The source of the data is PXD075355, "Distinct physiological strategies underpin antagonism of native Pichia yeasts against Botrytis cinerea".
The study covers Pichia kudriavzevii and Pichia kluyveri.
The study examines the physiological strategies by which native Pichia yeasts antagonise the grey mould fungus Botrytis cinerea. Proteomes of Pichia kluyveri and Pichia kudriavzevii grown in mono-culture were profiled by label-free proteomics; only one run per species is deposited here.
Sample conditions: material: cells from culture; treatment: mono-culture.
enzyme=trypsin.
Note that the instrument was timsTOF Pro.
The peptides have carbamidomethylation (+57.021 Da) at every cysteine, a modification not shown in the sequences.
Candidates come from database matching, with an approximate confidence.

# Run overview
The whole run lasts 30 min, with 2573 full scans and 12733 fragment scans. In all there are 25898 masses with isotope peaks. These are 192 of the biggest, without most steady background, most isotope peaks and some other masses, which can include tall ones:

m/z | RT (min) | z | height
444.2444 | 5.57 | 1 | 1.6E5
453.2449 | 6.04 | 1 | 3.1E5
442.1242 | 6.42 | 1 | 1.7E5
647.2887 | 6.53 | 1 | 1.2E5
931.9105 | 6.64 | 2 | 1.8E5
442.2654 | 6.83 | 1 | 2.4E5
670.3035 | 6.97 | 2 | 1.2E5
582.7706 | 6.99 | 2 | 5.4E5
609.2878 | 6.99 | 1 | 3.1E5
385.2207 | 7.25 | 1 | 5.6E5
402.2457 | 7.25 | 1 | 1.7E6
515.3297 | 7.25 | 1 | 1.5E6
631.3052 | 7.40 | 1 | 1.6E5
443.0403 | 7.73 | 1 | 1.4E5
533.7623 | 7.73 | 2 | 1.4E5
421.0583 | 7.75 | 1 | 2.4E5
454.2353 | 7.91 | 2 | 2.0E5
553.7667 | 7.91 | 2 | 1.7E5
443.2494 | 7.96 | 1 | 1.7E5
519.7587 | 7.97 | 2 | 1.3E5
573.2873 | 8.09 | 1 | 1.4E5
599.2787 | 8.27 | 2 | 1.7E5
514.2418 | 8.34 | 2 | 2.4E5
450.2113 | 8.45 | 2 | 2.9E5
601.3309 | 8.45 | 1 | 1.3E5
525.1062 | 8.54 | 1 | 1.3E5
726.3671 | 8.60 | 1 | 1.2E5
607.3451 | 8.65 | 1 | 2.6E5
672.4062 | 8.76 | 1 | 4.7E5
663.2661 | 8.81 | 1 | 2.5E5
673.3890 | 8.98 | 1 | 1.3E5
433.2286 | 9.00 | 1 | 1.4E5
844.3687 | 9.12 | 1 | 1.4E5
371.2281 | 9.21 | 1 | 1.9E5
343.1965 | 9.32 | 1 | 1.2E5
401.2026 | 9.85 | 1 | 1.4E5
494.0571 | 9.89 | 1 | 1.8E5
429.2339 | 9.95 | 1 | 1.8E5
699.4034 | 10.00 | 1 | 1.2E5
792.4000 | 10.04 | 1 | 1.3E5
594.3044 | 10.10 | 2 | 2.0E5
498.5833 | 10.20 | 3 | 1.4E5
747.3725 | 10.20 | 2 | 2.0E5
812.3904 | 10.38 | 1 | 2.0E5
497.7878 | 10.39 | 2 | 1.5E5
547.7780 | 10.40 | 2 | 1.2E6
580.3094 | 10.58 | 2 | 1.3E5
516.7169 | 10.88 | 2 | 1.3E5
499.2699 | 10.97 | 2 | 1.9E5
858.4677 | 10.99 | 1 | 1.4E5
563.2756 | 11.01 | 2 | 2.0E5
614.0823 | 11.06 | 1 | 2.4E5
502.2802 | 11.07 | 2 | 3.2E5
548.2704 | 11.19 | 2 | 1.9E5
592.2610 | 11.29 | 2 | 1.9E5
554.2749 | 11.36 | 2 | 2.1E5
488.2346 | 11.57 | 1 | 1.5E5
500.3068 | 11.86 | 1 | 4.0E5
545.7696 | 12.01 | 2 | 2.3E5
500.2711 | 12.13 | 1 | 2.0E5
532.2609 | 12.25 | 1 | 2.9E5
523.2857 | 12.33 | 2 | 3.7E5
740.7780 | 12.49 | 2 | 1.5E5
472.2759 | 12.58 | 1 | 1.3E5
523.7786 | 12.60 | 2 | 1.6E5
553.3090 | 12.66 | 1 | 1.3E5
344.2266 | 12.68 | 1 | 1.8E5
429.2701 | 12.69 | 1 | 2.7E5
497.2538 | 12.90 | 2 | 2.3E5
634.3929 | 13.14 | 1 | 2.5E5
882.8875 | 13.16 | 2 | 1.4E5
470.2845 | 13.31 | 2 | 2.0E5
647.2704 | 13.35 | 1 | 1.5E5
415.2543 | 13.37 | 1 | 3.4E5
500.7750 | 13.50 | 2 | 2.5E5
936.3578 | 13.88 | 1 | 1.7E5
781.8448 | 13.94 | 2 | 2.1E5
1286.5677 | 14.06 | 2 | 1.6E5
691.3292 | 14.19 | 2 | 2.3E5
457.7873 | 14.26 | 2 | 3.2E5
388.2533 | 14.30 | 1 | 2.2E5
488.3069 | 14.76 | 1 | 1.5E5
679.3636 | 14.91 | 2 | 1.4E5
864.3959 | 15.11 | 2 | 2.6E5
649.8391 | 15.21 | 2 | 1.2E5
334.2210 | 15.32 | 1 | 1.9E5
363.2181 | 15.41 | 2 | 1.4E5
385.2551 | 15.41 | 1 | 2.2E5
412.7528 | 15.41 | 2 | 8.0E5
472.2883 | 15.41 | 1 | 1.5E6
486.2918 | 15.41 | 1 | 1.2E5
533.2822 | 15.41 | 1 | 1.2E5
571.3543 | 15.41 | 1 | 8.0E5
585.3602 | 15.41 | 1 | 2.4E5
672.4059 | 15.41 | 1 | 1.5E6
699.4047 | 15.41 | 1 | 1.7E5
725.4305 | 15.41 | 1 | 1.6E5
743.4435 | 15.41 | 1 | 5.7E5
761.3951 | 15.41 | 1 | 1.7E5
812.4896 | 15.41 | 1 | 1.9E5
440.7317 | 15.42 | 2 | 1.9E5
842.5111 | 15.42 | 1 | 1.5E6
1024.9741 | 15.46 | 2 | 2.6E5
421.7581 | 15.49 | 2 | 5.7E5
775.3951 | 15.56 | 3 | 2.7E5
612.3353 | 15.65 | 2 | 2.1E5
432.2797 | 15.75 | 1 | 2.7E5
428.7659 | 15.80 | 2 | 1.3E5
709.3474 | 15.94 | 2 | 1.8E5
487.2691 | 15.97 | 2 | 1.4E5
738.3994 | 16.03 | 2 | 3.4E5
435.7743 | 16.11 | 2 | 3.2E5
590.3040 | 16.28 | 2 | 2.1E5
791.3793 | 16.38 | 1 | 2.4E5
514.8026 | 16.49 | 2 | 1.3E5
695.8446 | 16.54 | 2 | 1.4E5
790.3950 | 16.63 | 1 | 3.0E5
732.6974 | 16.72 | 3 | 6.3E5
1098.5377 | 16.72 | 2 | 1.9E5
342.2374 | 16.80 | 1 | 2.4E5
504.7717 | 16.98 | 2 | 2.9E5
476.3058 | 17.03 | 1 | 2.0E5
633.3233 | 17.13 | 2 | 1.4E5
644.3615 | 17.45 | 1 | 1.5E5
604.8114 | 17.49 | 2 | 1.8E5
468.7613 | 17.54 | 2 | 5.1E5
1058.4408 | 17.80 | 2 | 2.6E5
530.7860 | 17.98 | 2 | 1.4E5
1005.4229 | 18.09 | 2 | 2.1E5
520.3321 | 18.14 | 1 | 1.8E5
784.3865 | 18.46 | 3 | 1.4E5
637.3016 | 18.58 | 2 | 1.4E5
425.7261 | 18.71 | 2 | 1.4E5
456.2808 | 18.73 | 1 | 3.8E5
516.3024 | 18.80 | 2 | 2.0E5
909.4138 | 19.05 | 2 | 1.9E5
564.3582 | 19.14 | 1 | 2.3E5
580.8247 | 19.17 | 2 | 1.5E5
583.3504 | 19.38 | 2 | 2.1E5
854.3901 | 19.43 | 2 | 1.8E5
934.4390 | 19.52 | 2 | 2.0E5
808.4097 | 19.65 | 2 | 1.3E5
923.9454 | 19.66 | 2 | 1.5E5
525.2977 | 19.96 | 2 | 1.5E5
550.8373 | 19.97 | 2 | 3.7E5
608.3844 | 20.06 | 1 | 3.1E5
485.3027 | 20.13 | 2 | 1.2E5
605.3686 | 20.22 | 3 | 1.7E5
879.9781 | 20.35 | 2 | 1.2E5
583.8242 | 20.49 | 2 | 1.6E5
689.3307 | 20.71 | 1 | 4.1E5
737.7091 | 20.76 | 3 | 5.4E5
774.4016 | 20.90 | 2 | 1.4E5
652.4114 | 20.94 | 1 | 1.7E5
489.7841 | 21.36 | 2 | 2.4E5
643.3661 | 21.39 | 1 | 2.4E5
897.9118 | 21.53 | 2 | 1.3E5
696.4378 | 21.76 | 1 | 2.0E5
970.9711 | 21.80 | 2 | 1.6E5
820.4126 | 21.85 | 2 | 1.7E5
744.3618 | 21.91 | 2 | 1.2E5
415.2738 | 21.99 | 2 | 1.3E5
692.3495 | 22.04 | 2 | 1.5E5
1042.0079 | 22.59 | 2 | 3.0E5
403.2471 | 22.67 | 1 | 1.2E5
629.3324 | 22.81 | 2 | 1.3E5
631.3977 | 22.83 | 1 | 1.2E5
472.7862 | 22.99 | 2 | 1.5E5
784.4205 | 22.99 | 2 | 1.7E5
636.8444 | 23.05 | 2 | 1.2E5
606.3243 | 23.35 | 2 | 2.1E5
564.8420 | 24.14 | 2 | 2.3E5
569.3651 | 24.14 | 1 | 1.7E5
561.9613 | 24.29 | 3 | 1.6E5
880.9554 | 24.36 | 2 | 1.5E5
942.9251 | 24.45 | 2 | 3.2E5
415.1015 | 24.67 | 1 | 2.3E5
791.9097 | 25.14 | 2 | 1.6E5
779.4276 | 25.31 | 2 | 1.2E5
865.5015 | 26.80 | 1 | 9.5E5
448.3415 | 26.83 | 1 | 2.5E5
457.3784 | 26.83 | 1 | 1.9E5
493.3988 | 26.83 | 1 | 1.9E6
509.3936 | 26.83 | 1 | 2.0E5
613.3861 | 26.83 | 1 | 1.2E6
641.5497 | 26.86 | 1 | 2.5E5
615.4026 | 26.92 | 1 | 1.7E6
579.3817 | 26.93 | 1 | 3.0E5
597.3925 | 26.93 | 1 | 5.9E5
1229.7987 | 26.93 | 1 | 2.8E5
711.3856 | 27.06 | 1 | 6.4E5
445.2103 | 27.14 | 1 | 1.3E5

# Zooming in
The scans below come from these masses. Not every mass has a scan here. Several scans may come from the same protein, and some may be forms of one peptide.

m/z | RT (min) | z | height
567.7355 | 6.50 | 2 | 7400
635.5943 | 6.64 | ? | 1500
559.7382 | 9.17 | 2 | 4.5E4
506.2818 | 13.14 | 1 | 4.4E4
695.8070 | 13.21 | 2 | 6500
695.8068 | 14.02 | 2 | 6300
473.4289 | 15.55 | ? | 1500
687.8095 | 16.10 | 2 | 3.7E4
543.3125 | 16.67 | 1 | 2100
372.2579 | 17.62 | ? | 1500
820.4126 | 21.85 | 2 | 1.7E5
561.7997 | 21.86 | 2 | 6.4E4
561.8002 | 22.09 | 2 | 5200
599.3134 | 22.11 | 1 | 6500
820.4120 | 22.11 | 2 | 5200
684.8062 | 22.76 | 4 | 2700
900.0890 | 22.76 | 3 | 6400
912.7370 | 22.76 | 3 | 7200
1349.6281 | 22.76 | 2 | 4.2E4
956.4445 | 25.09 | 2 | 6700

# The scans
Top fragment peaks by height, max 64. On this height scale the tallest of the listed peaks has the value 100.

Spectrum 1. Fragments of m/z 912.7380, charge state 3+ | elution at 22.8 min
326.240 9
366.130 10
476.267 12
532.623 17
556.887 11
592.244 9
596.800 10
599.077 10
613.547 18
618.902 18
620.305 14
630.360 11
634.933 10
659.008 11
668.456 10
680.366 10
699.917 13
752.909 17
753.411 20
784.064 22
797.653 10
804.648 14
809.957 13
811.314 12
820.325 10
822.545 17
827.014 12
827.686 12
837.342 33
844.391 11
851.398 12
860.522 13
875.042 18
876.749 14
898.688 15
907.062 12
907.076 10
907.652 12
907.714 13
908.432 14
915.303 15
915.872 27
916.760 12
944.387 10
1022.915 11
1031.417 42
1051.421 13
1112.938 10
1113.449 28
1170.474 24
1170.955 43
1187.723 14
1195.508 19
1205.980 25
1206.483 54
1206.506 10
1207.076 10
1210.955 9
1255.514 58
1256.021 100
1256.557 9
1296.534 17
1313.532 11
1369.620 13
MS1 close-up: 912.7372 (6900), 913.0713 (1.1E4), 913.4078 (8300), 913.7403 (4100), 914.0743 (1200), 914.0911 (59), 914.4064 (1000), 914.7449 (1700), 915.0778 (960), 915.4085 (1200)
Candidate: LIVADYSSGSSYVYGDNSGTWESIK and a calcium ion in place of two protons (+37.947 Da), position not fixed by the fragments
Estimated confidence: 40%
Peak annotations: 1256.021 [y(23)^2+ M+1], 1255.514 [y(23)^2+], 1206.483 [y(22)^2+ M+1], 1031.417 [y(19)^2+], 837.342 [y(23)^3+], 915.872 [y(16)^2+], 1205.980 [y(22)^2+], 1170.474 [y(21)^2+], 875.042 [y(24)^3+], 476.267 [y(4)], 907.062 [precursor-NH3^3+], 1022.915 [y(19)-NH3^2+], 366.130 [internal-DYS], 1112.938 [y(20)^2+], 820.325 [y(14)-NH3^2+], 944.387 [y(17)^2+], 326.240 [b(3)]

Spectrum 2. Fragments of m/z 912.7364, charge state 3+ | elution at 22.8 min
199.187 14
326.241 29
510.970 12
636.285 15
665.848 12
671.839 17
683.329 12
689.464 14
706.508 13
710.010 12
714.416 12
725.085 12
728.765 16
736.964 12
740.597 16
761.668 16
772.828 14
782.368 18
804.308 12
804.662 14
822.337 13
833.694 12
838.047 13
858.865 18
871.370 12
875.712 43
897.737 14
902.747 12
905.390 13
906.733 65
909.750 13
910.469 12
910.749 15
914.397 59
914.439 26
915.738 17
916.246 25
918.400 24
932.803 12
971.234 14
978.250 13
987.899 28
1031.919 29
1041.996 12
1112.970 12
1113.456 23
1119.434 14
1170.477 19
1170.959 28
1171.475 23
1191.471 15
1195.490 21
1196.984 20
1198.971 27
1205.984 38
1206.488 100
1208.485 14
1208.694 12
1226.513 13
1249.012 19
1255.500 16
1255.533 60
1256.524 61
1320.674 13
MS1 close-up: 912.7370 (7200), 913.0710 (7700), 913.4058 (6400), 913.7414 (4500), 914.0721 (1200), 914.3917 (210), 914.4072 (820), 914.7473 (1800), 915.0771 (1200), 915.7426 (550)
Candidate: no peptide assigned

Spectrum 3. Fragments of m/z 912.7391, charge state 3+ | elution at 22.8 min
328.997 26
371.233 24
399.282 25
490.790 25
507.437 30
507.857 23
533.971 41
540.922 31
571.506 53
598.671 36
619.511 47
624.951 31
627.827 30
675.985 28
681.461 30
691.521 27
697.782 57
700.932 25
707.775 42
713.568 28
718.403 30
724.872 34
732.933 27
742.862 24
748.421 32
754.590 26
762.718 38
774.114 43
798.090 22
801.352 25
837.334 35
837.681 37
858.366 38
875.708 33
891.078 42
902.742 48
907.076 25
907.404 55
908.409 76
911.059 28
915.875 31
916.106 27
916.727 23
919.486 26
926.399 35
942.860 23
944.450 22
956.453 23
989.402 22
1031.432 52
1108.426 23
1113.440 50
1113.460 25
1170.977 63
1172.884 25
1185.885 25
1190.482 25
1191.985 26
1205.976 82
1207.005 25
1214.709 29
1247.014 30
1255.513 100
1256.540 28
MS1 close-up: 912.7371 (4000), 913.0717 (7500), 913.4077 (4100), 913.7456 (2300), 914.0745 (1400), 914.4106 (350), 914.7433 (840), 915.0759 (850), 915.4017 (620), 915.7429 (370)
Candidate: LIVADYSSGSSYVYGDNSGTWESIK + a calcium ion in place of two protons (+37.947 Da) (site open)
Estimated confidence: 40%
Peak annotations: 1255.513 [y(23)^2+], 1205.976 [y(22)^2+], 697.782 [y(12)^2+], 907.404 [precursor-NH3^3+ M+1], 1031.432 [y(19)^2+], 858.366 [y(7)], 915.875 [y(16)^2+], 1247.014 [y(23)-NH3^2+], 801.352 [y(6)], 907.076 [precursor-NH3^3+]

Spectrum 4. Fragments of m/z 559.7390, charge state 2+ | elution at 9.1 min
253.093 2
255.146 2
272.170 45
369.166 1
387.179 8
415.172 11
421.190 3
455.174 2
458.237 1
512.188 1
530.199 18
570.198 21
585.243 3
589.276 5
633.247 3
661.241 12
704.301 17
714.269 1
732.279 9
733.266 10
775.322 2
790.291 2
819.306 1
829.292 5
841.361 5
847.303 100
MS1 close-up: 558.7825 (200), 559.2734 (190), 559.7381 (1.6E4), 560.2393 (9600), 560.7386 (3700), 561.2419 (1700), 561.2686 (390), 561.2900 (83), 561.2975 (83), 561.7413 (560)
Candidate: GGYHDMADPR
Estimated confidence: 99%
Peak annotations: 847.303 [b(8)], 272.170 [y(2)], 530.199 [b(5)], 704.301 [y(6)], 661.241 [b(6)], 415.172 [b(4)], 732.279 [b(7)], 387.179 [a(4)], 841.361 [y(7)], 589.276 [y(5)], 829.292 [b(8)-H2O], 633.247 [a(6)], 421.190 [y(7)^2+], 255.146 [y(2)-NH3], 455.174 [internal-HDMA], 253.093 [internal-HD], 714.269 [b(7)-H2O], 458.237 [y(4)], 512.188 [b(5)-H2O], 819.306 [a(8)]

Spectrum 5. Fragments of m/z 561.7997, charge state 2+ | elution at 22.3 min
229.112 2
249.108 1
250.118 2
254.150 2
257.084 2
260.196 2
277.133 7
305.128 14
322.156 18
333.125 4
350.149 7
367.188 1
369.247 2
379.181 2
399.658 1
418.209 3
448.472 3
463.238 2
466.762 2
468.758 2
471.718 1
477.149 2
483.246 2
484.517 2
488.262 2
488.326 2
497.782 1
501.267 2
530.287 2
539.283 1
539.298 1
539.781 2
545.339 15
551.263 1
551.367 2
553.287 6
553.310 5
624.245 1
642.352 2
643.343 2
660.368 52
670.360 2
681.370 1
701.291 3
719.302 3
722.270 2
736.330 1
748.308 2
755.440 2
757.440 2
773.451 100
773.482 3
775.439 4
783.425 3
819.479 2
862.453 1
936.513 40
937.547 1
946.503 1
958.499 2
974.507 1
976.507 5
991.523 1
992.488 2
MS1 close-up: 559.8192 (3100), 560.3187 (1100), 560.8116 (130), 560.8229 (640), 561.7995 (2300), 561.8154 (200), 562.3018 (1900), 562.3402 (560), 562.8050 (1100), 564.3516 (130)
Candidate: WYIDGTLVR
Estimated confidence: 99%
Peak annotations: 773.451 [y(7)], 660.368 [y(6)], 936.513 [y(8)], 322.156 [a(2)], 545.339 [y(5)], 350.149 [b(2)], 553.287 [precursor-NH3^2+], 642.352 [y(6)-H2O], 643.343 [y(6)-NH3], 488.326 [y(4)], 468.758 [y(8)^2+], 463.238 [b(3)], 755.440 [y(7)-H2O], 736.330 [b(6)]

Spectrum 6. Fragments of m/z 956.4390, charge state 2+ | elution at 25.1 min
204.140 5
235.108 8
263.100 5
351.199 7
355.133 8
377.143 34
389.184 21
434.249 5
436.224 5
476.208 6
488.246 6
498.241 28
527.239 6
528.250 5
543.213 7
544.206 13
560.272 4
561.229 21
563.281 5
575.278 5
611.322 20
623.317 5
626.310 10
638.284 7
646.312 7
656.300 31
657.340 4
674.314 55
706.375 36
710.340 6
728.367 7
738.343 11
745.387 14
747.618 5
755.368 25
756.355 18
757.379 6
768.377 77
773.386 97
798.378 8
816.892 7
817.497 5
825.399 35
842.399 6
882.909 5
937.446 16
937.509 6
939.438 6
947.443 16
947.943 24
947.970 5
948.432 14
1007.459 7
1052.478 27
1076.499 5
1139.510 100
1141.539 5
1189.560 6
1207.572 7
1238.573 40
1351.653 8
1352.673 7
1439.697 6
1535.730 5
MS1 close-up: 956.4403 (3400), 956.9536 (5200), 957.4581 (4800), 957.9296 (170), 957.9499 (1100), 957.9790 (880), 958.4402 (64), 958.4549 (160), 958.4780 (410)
Candidate: FDNPSLVSDYYIM[Oxidation]FGK
Estimated confidence: 90%
Peak annotations: 1139.510 [y(9)], 773.386 [b(7)], 768.377 [y(13)^2+], 674.314 [b(6)], 1238.573 [y(10)], 825.399 [y(14)^2+], 377.143 [b(3)], 656.300 [b(6)-H2O], 498.241 [y(4)], 1052.478 [y(8)], 755.368 [b(7)-H2O], 947.943 [precursor-NH3^2+], 561.229 [b(5)], 611.322 [y(5)], 756.355 [b(7)-NH3], 947.443 [precursor-H2O^2+], 937.446 [y(7)], 745.387 [a(7)], 544.206 [b(5)-NH3], 1351.653 [y(11)], 235.108 [a(2)], 816.892 [y(14)-NH3^2+], 543.213 [b(5)-H2O], 351.199 [y(3)], 842.399 [b(8)-H2O], 263.100 [b(2)], 882.909 [y(15)^2+], 1535.730 [y(13)]

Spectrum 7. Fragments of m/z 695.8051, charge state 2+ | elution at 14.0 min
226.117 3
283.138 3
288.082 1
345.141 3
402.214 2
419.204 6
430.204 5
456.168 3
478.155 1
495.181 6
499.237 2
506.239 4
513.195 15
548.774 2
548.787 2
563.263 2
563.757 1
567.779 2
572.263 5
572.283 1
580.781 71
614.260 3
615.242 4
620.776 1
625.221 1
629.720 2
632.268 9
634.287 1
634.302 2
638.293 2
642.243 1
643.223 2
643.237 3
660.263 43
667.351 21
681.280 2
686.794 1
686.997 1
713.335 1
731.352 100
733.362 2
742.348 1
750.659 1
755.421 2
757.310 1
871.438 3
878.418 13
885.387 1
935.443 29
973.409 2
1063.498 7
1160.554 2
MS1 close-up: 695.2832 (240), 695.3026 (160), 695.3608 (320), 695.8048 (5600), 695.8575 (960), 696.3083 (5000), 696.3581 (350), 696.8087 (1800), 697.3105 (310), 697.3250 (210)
Candidate: DDPQGFPQSPM[Oxidation]R
Estimated confidence: 98%
Peak annotations: 731.352 [y(6)], 580.781 [y(10)^2+], 660.263 [b(6)], 935.443 [y(8)], 667.351 [y(6)-CH4SO], 513.195 [b(5)], 878.418 [y(7)], 632.268 [a(6)], 1063.498 [y(9)], 419.204 [y(3)], 495.181 [b(5)-H2O], 572.263 [y(10)-NH3^2+], 506.239 [y(4)], 871.438 [y(8)-CH4SO], 283.138 [internal-PQG], 456.168 [b(4)], 643.237 [b(6)-NH3], 226.117 [internal-PQ], 634.302 [y(5)], 638.293 [y(11)^2+], 1160.554 [y(10)], 757.310 [b(7)], 713.335 [y(6)-H2O], 686.794 [precursor-H2O^2+]

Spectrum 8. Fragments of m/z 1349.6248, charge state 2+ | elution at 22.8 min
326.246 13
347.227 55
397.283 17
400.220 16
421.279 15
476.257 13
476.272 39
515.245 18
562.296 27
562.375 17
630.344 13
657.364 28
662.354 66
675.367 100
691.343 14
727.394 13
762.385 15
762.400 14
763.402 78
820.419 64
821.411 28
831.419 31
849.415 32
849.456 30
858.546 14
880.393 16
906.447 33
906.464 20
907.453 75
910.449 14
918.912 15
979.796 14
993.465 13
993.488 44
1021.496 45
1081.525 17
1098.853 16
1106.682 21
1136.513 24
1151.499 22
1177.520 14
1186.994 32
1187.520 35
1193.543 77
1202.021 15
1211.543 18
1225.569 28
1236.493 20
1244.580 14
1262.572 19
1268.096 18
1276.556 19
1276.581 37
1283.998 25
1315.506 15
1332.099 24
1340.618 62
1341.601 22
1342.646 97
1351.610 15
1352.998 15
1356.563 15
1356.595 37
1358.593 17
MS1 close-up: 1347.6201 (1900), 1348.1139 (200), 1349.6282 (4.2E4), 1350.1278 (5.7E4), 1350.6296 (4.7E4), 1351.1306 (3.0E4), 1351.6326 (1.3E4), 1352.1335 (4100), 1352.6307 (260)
Candidate: LIVADYSSGSSYVYGDNSGTWESIK
Estimated confidence: 99%
Peak annotations: 675.367 [b(6)], 1342.646 [b(13)], 763.402 [y(6)], 1193.543 [y(11)], 907.453 [y(8)], 662.354 [y(5)], 820.419 [y(7)], 1340.618 [precursor-H2O^2+], 347.227 [y(3)], 1021.496 [y(9)], 993.488 [b(10)], 476.272 [y(4)], 1356.595 [y(12)], 1186.994 [y(22)^2+], 831.419 [b(8)-H2O], 1225.569 [b(12)-H2O], 657.364 [b(6)-H2O], 1136.513 [y(10)], 1151.499 [y(21)^2+], 906.464 [b(9)], 397.283 [b(4)], 762.400 [b(7)], 326.246 [b(3)]

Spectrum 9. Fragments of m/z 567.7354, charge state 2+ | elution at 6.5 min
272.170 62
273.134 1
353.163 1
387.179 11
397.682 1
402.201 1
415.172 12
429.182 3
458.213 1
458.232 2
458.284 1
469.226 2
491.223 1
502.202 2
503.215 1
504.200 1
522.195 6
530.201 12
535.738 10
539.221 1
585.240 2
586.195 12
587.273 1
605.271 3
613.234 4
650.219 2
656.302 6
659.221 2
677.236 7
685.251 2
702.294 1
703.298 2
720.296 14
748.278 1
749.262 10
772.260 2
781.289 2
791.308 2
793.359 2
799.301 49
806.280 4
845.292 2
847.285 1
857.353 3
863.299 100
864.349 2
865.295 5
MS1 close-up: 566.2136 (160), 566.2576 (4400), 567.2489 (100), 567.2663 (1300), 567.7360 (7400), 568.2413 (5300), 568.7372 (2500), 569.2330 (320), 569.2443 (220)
Compared with scan 4, the neutral mass is about 15.99 Da heavier. Recurring here: that scan's b(4), b(5), y(2) and y(4). Shifted by that mass: scan 4's b(6) to 677.236, b(7) to 748.278, b(8) to 863.299, y(5) to 605.271, y(6) to 720.296.
Candidate: GGYHDM[Oxidation]ADPR
Estimated confidence: 99%
Peak annotations: 863.299 [b(8)], 272.170 [y(2)], 799.301 [b(8)-CH4SO], 720.296 [y(6)], 415.172 [b(4)], 530.201 [b(5)], 387.179 [a(4)], 535.738 [precursor-CH4SO^2+], 677.236 [b(6)], 656.302 [y(6)-CH4SO], 613.234 [b(6)-CH4SO], 857.353 [y(7)], 429.182 [y(7)^2+], 605.271 [y(5)], 845.292 [b(8)-H2O], 793.359 [y(7)-CH4SO], 502.202 [y(8)-NH3^2+], 659.221 [b(6)-H2O], 458.232 [y(4)], 748.278 [b(7)], 539.221 [y(9)^2+], 702.294 [y(6)-H2O]

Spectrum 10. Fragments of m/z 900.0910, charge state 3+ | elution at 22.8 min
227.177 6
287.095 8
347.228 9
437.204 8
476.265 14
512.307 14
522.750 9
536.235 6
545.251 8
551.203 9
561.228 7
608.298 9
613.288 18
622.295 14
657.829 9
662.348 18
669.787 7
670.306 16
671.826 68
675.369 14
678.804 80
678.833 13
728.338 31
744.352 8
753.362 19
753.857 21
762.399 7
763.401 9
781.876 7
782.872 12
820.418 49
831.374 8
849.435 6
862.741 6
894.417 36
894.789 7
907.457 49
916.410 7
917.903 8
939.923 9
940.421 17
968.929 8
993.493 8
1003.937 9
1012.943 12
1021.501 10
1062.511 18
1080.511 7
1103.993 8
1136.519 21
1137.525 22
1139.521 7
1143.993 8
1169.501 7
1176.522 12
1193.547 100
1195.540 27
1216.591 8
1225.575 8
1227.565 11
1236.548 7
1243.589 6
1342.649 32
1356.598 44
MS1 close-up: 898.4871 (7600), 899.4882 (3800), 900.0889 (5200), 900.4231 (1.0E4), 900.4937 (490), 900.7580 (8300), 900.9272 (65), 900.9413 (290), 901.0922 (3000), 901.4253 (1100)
Same neutral mass as scan 8, at another charge and at about the same time. Recurring here: that scan's y(5), y(6), y(7), y(8), y(9), y(10), y(11) and y(12).
Candidate: LIVADYSSGSSYVYGDNSGTWESIK
Estimated confidence: 99%
Peak annotations: 1193.547 [y(11)], 678.804 [y(12)^2+], 820.418 [y(7)], 907.457 [y(8)], 1356.598 [y(12)], 894.417 [precursor-NH3^3+], 1342.649 [b(13)], 728.338 [y(13)^2+], 1137.525 [y(10) M+1], 1136.519 [y(10)], 1062.511 [b(11)-H2O], 662.348 [y(5)], 670.306 [y(12)-NH3^2+], 512.307 [b(5)], 675.369 [b(6)], 476.265 [y(4)], 1176.522 [y(11)-NH3], 1021.501 [y(9)], 763.401 [y(6)], 347.228 [y(3)], 1003.937 [y(19)-NH3^2+], 968.929 [y(18)^2+], 1225.575 [b(12)-H2O], 437.204 [internal-SSYV], 993.493 [b(10)], 1236.548 [y(23)^2+], 916.410 [y(17)-H2O^2+], 1080.511 [b(11)], 762.399 [b(7)], 227.177 [b(2)], 1243.589 [b(12)], 849.435 [b(8)]

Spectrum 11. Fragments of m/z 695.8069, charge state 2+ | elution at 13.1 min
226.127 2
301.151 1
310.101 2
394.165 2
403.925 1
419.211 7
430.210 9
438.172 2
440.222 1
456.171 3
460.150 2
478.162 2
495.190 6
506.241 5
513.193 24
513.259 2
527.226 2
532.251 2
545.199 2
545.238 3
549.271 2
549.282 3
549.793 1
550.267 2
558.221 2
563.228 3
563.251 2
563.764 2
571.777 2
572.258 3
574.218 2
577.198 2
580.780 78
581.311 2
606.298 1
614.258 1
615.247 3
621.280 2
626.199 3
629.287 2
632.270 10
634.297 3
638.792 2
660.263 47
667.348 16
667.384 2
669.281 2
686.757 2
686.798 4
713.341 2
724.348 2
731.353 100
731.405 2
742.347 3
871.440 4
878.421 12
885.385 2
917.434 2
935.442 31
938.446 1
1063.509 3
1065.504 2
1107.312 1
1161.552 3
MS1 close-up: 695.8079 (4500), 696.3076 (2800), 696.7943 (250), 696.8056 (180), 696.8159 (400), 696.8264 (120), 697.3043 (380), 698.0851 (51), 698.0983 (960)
The same precursor as scan 7. Recurring here: that scan's y(3), y(4), y(5), y(6), y(7), y(8), y(9) and y(10)^2+.
Candidate: DDPQGFPQSPM[Oxidation]R
Estimated confidence: 98%
Peak annotations: 731.353 [y(6)], 580.780 [y(10)^2+], 660.263 [b(6)], 935.442 [y(8)], 513.193 [b(5)], 878.421 [y(7)], 632.270 [a(6)], 430.210 [internal-PQGF], 419.211 [y(3)], 495.190 [b(5)-H2O], 506.241 [y(4)], 871.440 [y(8)-CH4SO], 686.798 [precursor-H2O^2+], 1063.509 [y(9)], 634.297 [y(5)], 572.258 [y(10)-NH3^2+], 456.171 [b(4)], 885.385 [b(8)], 571.777 [y(10)-H2O^2+], 917.434 [y(8)-H2O], 629.287 [y(11)-H2O^2+], 310.101 [b(3)-H2O], 713.341 [y(6)-H2O], 532.251 [y(9)^2+]

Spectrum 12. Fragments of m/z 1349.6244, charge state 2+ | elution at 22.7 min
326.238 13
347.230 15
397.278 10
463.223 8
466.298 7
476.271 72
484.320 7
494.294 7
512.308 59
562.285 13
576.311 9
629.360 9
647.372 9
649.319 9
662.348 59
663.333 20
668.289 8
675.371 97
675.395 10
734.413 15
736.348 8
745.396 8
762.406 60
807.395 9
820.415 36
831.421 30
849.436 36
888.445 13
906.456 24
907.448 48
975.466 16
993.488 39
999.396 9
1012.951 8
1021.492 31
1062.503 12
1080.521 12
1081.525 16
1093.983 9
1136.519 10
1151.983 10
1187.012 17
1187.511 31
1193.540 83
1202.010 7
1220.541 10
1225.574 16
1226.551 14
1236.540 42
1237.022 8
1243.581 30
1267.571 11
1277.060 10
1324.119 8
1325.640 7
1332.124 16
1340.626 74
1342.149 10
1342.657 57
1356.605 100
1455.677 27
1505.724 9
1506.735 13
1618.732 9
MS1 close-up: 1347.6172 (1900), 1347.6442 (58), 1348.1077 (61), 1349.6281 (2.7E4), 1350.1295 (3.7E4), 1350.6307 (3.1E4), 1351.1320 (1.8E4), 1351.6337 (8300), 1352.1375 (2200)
The same precursor as scan 8 and at about the same time. Shared peaks include that scan's y(5), y(7), y(8), y(9), y(10), y(11), y(12) and y(22)^2+.
Candidate: LIVADYSSGSSYVYGDNSGTWESIK
Estimated confidence: 99%
Peak annotations: 1356.605 [y(12)], 675.371 [b(6)], 1193.540 [y(11)], 1340.626 [precursor-H2O^2+], 476.271 [y(4)], 762.406 [b(7)], 662.348 [y(5)], 512.308 [b(5)], 1342.657 [b(13)], 907.448 [y(8)], 1236.540 [y(23)^2+], 993.488 [b(10)], 849.436 [b(8)], 820.415 [y(7)], 1187.511 [y(22)^2+ M+1], 1021.492 [y(9)], 831.421 [b(8)-H2O], 1243.581 [b(12)], 1455.677 [y(13)], 906.456 [b(9)], 1187.012 [y(22)^2+], 975.466 [b(10)-H2O], 1225.574 [b(12)-H2O], 347.230 [y(3)], 734.413 [a(7)], 1506.735 [b(14) M+1], 326.238 [b(3)], 888.445 [b(9)-H2O], 1062.503 [b(11)-H2O], 1080.521 [b(11)], 1136.519 [y(10)], 397.278 [b(4)], 1093.983 [y(20)^2+], 1505.724 [b(14)], 647.372 [a(6)], 1618.732 [y(14)], 745.396 [y(6)-H2O], 494.294 [b(5)-H2O]

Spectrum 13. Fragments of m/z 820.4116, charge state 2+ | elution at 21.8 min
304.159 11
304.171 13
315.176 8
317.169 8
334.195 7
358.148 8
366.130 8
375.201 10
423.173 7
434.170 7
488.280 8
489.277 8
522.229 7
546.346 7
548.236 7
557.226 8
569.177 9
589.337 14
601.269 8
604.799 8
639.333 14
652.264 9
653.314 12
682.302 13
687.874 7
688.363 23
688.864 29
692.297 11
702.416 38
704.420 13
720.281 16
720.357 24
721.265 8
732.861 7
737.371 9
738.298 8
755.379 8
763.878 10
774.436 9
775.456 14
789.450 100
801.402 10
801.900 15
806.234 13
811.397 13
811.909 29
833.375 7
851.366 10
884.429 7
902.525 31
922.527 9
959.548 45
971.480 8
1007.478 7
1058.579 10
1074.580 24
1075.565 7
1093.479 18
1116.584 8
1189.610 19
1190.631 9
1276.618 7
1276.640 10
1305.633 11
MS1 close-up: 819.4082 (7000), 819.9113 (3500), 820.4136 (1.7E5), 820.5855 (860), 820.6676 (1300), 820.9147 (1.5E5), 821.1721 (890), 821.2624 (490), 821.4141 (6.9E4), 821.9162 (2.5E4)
Candidate: ISYSDDGLSLTLAER
Estimated confidence: 99%
Peak annotations: 789.450 [y(7)], 959.548 [y(9)], 702.416 [y(6)], 902.525 [y(8)], 811.909 [precursor-NH3^2+], 1074.580 [y(10)], 720.357 [y(13)^2+], 1189.610 [y(11)], 720.281 [b(7)-H2O], 589.337 [y(5)], 811.397 [precursor-H2O^2+], 304.159 [y(2)], 763.878 [y(14)^2+], 851.366 [b(8)], 375.201 [y(3)], 1276.640 [y(12)], 366.130 [internal-YSD], 738.298 [b(7)], 488.280 [y(4)], 833.375 [b(8)-H2O], 548.236 [b(5)-H2O]

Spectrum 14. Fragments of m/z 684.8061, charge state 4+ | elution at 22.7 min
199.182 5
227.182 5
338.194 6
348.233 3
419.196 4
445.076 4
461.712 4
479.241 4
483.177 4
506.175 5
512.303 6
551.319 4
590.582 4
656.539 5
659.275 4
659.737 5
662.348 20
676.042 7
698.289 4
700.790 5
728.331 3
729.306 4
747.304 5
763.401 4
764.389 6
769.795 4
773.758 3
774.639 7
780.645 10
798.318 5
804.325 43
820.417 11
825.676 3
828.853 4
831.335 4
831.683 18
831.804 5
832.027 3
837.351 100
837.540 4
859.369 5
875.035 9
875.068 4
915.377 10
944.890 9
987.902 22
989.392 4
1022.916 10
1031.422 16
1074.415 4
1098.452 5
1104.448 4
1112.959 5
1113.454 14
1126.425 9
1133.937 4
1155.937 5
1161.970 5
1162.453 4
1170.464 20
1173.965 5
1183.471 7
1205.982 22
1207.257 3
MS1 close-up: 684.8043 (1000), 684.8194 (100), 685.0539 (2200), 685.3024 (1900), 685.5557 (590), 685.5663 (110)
Candidate: LIVADYSSGSSYVYGDNSGTWESIK and a calcium ion in place of two protons (+37.947 Da), position not fixed by the fragments
Estimated confidence: 40%
Peak annotations: 1205.982 [y(22)^2+], 987.902 [y(18)^2+], 1170.464 [y(21)^2+], 662.348 [y(5)], 1031.422 [y(19)^2+], 820.417 [y(7)], 1022.916 [y(19)-NH3^2+], 512.303 [b(5)], 1161.970 [y(21)-NH3^2+], 199.182 [a(2)], 747.304 [y(13)^2+], 1112.959 [y(20)^2+], 828.853 [y(14)^2+], 763.401 [y(6)], 1104.448 [y(20)-NH3^2+]

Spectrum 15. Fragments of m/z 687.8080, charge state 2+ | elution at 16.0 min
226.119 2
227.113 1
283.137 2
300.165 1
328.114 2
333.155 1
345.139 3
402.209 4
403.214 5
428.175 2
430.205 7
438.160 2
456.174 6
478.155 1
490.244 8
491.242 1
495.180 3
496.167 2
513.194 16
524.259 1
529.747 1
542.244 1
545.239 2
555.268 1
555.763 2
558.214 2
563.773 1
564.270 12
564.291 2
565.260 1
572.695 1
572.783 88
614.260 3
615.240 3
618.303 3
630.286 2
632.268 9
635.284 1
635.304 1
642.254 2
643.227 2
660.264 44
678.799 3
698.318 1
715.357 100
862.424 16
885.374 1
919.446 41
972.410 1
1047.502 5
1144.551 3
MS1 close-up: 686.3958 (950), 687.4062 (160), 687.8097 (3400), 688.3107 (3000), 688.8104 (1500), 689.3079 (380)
Compared with scan 7, this peptide measures about 15.99 Da lighter. Recurring here: scan 7's b(4), b(5) and b(6). Shifted by that mass: scan 7's y(3) to 403.214, y(4) to 490.244, y(5) to 618.303, y(6) to 715.357, y(7) to 862.424.
Candidate: DDPQGFPQSPMR
Estimated confidence: 99%
Peak annotations: 715.357 [y(6)], 572.783 [y(10)^2+], 660.264 [b(6)], 919.446 [y(8)], 513.194 [b(5)], 862.424 [y(7)], 564.270 [y(10)-NH3^2+], 632.268 [a(6)], 490.244 [y(4)], 456.174 [b(4)], 403.214 [y(3)], 1047.502 [y(9)], 678.799 [precursor-H2O^2+], 618.303 [y(5)], 495.180 [b(5)-H2O], 1144.551 [y(10)], 642.254 [b(6)-H2O], 496.167 [b(5)-NH3], 438.160 [b(4)-H2O], 226.119 [internal-PQ], 328.114 [b(3)], 428.175 [a(4)], 972.410 [b(9)], 524.259 [y(9)^2+], 563.773 [y(10)-H2O^2+], 333.155 [internal-QGF], 885.374 [b(8)]

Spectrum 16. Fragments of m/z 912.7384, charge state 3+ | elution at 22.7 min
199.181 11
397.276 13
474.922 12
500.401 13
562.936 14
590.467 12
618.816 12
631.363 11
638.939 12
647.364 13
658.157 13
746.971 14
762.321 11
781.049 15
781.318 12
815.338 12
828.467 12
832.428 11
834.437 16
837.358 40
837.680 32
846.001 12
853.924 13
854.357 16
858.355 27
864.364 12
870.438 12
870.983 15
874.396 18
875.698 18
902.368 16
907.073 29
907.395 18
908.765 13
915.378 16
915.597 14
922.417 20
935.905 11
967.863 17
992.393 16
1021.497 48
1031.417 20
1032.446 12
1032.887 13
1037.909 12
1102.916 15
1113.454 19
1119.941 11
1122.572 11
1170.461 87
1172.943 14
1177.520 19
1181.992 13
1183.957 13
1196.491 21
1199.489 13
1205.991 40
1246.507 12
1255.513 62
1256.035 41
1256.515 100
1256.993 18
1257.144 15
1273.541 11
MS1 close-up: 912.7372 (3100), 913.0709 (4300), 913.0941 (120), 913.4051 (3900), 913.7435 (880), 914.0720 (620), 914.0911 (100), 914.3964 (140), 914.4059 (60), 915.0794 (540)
Candidate: none found

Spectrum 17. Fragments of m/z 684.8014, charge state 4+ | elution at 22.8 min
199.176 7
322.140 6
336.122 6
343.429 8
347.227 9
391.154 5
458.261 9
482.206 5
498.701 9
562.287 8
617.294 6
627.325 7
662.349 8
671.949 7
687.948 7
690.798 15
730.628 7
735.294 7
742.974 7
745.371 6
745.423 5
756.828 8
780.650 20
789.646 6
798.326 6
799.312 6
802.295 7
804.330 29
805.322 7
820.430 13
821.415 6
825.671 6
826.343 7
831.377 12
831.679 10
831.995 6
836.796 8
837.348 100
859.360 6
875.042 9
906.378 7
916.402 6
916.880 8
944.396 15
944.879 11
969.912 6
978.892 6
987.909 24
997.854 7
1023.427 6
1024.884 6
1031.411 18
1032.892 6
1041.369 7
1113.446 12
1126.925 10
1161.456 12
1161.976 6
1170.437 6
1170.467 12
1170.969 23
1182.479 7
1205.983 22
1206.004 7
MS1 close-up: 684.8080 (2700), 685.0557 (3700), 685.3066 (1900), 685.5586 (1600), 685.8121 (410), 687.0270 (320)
Candidate: LIVADYSSGSSYVYGDNSGTWESIK with a calcium ion in place of two protons (+37.947 Da); the site is not settled
Estimated confidence: 40%
Peak annotations: 987.909 [y(18)^2+], 1170.969 [y(21)^2+ M+1], 1205.983 [y(22)^2+], 1031.411 [y(19)^2+], 944.396 [y(17)^2+], 820.430 [y(7)], 1170.467 [y(21)^2+], 1161.456 [y(21)-H2O^2+], 347.227 [y(3)], 458.261 [y(4)-H2O], 662.349 [y(5)], 978.892 [y(18)-H2O^2+], 1161.976 [y(21)-NH3^2+]

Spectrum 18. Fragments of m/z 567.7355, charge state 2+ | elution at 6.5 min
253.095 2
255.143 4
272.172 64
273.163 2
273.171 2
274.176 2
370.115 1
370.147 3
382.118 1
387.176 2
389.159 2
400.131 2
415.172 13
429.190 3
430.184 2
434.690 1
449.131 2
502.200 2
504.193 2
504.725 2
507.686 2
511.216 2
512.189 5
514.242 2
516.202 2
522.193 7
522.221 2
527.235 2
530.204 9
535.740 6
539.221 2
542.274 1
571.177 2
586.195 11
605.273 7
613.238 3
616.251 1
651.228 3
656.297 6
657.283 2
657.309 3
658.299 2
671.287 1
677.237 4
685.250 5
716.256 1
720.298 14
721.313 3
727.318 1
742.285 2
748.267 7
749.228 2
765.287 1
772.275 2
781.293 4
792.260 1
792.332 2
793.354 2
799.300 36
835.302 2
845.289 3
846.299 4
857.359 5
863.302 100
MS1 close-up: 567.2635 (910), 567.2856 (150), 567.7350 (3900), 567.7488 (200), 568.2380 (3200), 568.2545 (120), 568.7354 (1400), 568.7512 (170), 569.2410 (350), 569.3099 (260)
The same precursor as scan 9 and at about the same time. The peaks in common include that scan's b(7), b(8), y(2), y(5), y(6), y(7), y(7)^2+ and y(9)^2+.
Candidate: GGYHDM[Oxidation]ADPR
Estimated confidence: 99%
Peak annotations: 863.302 [b(8)], 272.172 [y(2)], 799.300 [b(8)-CH4SO], 720.298 [y(6)], 415.172 [b(4)], 530.204 [b(5)], 748.267 [b(7)], 605.273 [y(5)], 535.740 [precursor-CH4SO^2+], 656.297 [y(6)-CH4SO], 512.189 [b(5)-H2O], 857.359 [y(7)], 677.237 [b(6)], 255.143 [y(2)-NH3], 846.299 [b(8)-H2O M+1], 845.289 [b(8)-H2O], 429.190 [y(7)^2+], 613.238 [b(6)-CH4SO], 387.176 [a(4)], 253.095 [internal-HD], 835.302 [a(8)], 539.221 [y(9)^2+], 502.200 [y(8)-NH3^2+], 400.131 [internal-HDM[Oxidation]]

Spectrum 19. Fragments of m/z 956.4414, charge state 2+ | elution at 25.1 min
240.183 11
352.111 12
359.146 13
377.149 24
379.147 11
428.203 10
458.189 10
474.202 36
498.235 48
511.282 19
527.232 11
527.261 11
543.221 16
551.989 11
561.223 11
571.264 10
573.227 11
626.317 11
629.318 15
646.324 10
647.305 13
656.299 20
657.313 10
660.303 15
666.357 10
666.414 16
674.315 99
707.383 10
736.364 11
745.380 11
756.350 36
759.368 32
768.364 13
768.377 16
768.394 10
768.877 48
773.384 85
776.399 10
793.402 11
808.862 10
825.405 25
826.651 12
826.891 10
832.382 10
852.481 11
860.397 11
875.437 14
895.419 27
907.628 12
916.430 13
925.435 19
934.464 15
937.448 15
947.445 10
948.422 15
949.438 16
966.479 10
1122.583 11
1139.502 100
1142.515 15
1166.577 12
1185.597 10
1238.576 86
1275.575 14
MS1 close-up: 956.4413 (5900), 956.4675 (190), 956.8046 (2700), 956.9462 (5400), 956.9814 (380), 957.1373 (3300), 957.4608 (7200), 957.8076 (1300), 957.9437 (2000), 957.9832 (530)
Same precursor as scan 6 and at about the same time. Shared peaks include scan 6's b(6), b(7), y(4), y(7), y(9), y(10), y(13)^2+ and y(14)^2+.
Candidate: FDNPSLVSDYYIM[Oxidation]FGK
Estimated confidence: 99%
Peak annotations: 1139.502 [y(9)], 674.315 [b(6)], 1238.576 [y(10)], 773.384 [b(7)], 498.235 [y(4)], 756.350 [b(7)-NH3], 474.202 [b(4)], 759.368 [y(13)-H2O^2+], 825.405 [y(14)^2+], 377.149 [b(3)], 656.299 [b(6)-H2O], 543.221 [b(5)-H2O], 768.377 [y(13)^2+], 937.448 [y(7)], 793.402 [y(14)-CH4SO^2+], 561.223 [b(5)], 947.445 [precursor-H2O^2+], 646.324 [a(6)]

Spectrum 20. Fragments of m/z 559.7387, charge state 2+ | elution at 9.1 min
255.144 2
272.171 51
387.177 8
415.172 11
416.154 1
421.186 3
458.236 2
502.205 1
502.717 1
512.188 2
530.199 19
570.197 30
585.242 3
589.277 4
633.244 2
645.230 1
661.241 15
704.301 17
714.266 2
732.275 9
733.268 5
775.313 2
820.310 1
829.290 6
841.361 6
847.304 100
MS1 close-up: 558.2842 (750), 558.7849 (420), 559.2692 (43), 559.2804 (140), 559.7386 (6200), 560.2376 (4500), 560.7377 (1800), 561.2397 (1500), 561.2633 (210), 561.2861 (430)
Same precursor as scan 4 and at about the same time. Recurring here: that scan's b(7), b(8), y(2), y(4), y(5), y(6), y(7) and y(7)^2+.
Candidate: GGYHDMADPR
Estimated confidence: 99%
Peak annotations: 847.304 [b(8)], 272.171 [y(2)], 530.199 [b(5)], 704.301 [y(6)], 661.241 [b(6)], 415.172 [b(4)], 732.275 [b(7)], 387.177 [a(4)], 841.361 [y(7)], 829.290 [b(8)-H2O], 589.277 [y(5)], 421.186 [y(7)^2+], 458.236 [y(4)], 255.144 [y(2)-NH3], 633.244 [a(6)], 714.266 [b(7)-H2O], 512.188 [b(5)-H2O], 502.717 [y(8)^2+], 416.154 [internal-YHD], 502.205 [a(5)]

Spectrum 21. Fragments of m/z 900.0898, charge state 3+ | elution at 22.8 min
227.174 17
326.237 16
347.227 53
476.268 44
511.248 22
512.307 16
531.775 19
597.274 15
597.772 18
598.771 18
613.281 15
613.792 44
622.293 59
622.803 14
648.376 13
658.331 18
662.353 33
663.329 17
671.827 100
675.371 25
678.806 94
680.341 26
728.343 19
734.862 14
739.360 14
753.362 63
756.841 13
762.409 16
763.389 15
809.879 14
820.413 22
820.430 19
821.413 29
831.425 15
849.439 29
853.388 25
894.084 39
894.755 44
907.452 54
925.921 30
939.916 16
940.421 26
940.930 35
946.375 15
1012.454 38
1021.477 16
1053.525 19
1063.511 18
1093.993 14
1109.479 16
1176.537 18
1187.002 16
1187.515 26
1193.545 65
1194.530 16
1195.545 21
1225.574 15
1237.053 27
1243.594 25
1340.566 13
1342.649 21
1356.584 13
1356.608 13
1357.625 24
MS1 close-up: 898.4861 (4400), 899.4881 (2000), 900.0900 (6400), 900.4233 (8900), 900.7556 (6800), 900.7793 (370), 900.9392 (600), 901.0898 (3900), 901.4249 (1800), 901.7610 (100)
Same precursor as scan 10 and at about the same time. Recurring here: scan 10's y(5), y(6), y(7), y(8), y(11), y(12), y(12)^2+ and y(13)^2+.
Candidate: LIVADYSSGSSYVYGDNSGTWESIK
Estimated confidence: 99%
Peak annotations: 678.806 [y(12)^2+], 1193.545 [y(11)], 907.452 [y(8)], 347.227 [y(3)], 476.268 [y(4)], 894.084 [precursor-H2O^3+], 1012.454 [y(19)^2+], 662.353 [y(5)], 849.439 [b(8)], 1243.594 [b(12)], 675.371 [b(6)], 853.388 [y(15)^2+], 820.413 [y(7)], 511.248 [y(9)^2+], 1342.649 [b(13)], 728.343 [y(13)^2+], 1176.537 [y(11)-NH3], 597.772 [y(11)^2+ M+1], 227.174 [b(2)], 762.409 [b(7)], 326.237 [b(3)], 1021.477 [y(9)], 512.307 [b(5)], 1187.002 [y(22)^2+], 763.389 [y(6)], 1225.574 [b(12)-H2O], 831.425 [b(8)-H2O], 597.274 [y(11)^2+], 1093.993 [y(20)^2+], 809.879 [y(14)^2+], 1356.608 [y(12)]

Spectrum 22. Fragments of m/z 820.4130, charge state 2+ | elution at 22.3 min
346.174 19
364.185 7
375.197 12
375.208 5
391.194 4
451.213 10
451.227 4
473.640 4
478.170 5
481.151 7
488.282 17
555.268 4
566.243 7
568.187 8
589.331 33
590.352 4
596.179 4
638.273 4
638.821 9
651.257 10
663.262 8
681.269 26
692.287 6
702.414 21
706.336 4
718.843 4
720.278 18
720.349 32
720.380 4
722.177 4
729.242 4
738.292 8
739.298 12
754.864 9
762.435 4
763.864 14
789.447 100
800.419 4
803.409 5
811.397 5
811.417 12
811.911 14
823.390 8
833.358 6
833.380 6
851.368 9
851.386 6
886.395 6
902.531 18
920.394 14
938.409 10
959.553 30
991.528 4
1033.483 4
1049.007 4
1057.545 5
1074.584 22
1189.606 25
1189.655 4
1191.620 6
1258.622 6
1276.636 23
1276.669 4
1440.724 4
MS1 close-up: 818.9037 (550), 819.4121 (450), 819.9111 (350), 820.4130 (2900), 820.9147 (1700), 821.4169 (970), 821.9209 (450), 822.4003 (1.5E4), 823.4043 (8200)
Same precursor as scan 13 and at about the same time. Shared peaks include that scan's y(7), y(8), y(9), y(10), y(11), y(12), y(13)^2+ and y(14)^2+.
Candidate: ISYSDDGLSLTLAER
Estimated confidence: 99%
Peak annotations: 789.447 [y(7)], 589.331 [y(5)], 720.349 [y(13)^2+], 959.553 [y(9)], 681.269 [b(6)], 1189.606 [y(11)], 1276.636 [y(12)], 1074.584 [y(10)], 702.414 [y(6)], 346.174 [b(3)-H2O], 720.278 [b(7)-H2O], 902.531 [y(8)], 488.282 [y(4)], 920.394 [b(9)-H2O], 763.864 [y(14)^2+], 811.911 [precursor-H2O^2+ M+1], 375.197 [y(3)], 811.417 [precursor-H2O^2+], 938.409 [b(9)], 451.213 [b(4)], 754.864 [y(14)-H2O^2+], 638.821 [y(12)^2+], 663.262 [b(6)-H2O], 738.292 [b(7)], 364.185 [b(3)], 566.243 [b(5)], 833.358 [b(8)-H2O], 851.386 [b(8)], 1258.622 [y(12)-H2O], 1057.545 [y(10)-NH3], 1033.483 [b(10)-H2O]

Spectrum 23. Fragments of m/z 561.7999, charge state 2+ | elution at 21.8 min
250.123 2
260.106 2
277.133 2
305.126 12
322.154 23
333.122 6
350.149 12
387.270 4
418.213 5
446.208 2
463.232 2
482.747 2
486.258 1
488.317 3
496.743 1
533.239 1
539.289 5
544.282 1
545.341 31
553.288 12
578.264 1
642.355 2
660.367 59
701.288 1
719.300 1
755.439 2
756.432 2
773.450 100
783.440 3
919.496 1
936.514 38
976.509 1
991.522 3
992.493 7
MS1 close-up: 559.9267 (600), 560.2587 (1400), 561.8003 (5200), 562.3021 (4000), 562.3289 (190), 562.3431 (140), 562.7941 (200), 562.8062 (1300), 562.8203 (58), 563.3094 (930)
The same precursor as scan 5 and at about the same time. Recurring here: that scan's b(2), b(3), y(4), y(5), y(6), y(7) and y(8).
Candidate: WYIDGTLVR
Estimated confidence: 99%
Peak annotations: 773.450 [y(7)], 660.367 [y(6)], 936.514 [y(8)], 545.341 [y(5)], 322.154 [a(2)], 553.288 [precursor-NH3^2+], 350.149 [b(2)], 387.270 [y(3)], 488.317 [y(4)], 642.355 [y(6)-H2O], 756.432 [y(7)-NH3], 755.439 [y(7)-H2O], 463.232 [b(3)], 578.264 [b(4)], 919.496 [y(8)-NH3]

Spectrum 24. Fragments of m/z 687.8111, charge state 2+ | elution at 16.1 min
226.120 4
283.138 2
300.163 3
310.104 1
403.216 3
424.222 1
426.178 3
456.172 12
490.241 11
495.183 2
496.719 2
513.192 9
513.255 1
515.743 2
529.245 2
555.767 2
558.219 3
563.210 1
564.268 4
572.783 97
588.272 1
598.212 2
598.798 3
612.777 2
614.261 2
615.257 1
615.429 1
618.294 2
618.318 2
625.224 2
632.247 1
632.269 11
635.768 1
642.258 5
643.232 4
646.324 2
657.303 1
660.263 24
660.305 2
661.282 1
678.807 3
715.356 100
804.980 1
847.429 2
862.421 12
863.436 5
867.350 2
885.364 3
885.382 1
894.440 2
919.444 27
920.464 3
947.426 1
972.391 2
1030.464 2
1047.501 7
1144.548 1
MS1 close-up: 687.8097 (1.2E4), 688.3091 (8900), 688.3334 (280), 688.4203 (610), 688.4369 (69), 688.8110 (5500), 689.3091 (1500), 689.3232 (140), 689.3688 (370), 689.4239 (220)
The same precursor as scan 15 and at about the same time. Recurring here: scan 15's y(4), y(5), y(6), y(7), y(8), y(9), y(10) and y(10)^2+.
Candidate: DDPQGFPQSPMR
Estimated confidence: 99%
Peak annotations: 715.356 [y(6)], 572.783 [y(10)^2+], 919.444 [y(8)], 660.263 [b(6)], 862.421 [y(7)], 456.172 [b(4)], 632.269 [a(6)], 490.241 [y(4)], 513.192 [b(5)], 1047.501 [y(9)], 642.258 [b(6)-H2O], 564.268 [y(10)-NH3^2+], 643.232 [b(6)-NH3], 403.216 [y(3)], 678.807 [precursor-H2O^2+], 972.391 [b(9)], 515.743 [y(9)-NH3^2+], 283.138 [internal-PQG], 867.350 [b(8)-H2O], 1030.464 [y(9)-NH3], 495.183 [b(5)-H2O], 618.294 [y(5)], 310.104 [b(3)-H2O], 885.382 [b(8)], 1144.548 [y(10)]

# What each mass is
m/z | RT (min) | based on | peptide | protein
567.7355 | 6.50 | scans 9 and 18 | GGYHDM[Oxidation]ADPR | Crh-like protein (A0AAV5R867)
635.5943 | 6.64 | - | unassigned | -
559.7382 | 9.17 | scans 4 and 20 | GGYHDMADPR | Crh-like protein (A0AAV5R867)
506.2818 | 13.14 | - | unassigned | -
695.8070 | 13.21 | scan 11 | DDPQGFPQSPM[Oxidation]R | Crh-like protein (A0AAV5R867)
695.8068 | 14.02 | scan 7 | DDPQGFPQSPM[Oxidation]R | Crh-like protein (A0AAV5R867)
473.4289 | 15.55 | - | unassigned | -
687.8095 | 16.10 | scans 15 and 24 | DDPQGFPQSPMR | Crh-like protein (A0AAV5R867)
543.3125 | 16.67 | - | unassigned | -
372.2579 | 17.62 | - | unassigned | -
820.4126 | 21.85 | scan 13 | ISYSDDGLSLTLAER | Crh-like protein (A0AAV5R867)
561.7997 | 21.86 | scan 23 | WYIDGTLVR | Crh-like protein (A0AAV5R867)
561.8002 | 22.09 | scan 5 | WYIDGTLVR | Crh-like protein (A0AAV5R867)
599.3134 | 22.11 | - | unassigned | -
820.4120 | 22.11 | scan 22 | ISYSDDGLSLTLAER | Crh-like protein (A0AAV5R867)
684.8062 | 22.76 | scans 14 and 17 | LIVADYSSGSSYVYGDNSGTWESIK, carrying a calcium ion in place of two protons (+37.947 Da) at an undetermined site (only a guess) | Crh-like protein (A0AAV5R867), if the peptide is right
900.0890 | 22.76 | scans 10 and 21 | LIVADYSSGSSYVYGDNSGTWESIK | Crh-like protein (A0AAV5R867)
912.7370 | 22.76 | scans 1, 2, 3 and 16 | LIVADYSSGSSYVYGDNSGTWESIK plus a calcium ion in place of two protons (+37.947 Da), site not determined (only a guess) | Crh-like protein (A0AAV5R867), if the peptide is right
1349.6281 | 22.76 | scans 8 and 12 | LIVADYSSGSSYVYGDNSGTWESIK | Crh-like protein (A0AAV5R867)
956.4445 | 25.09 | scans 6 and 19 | FDNPSLVSDYYIM[Oxidation]FGK | Crh-like protein (A0AAV5R867)

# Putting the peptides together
- Scans 4, 5, 6, 7, 8, 9, 10, 11, 12, 13, 15, 18, 19, 20, 21, 22, 23 and 24: 6 peptides of Crh-like protein (DAPK24_041330, A0AAV5R867). These scans cover residues 67-97, 152-161, 178-186, 191-202 and 241-265 of its 461 residues. Scans 1, 3, 14 and 17 may belong here too.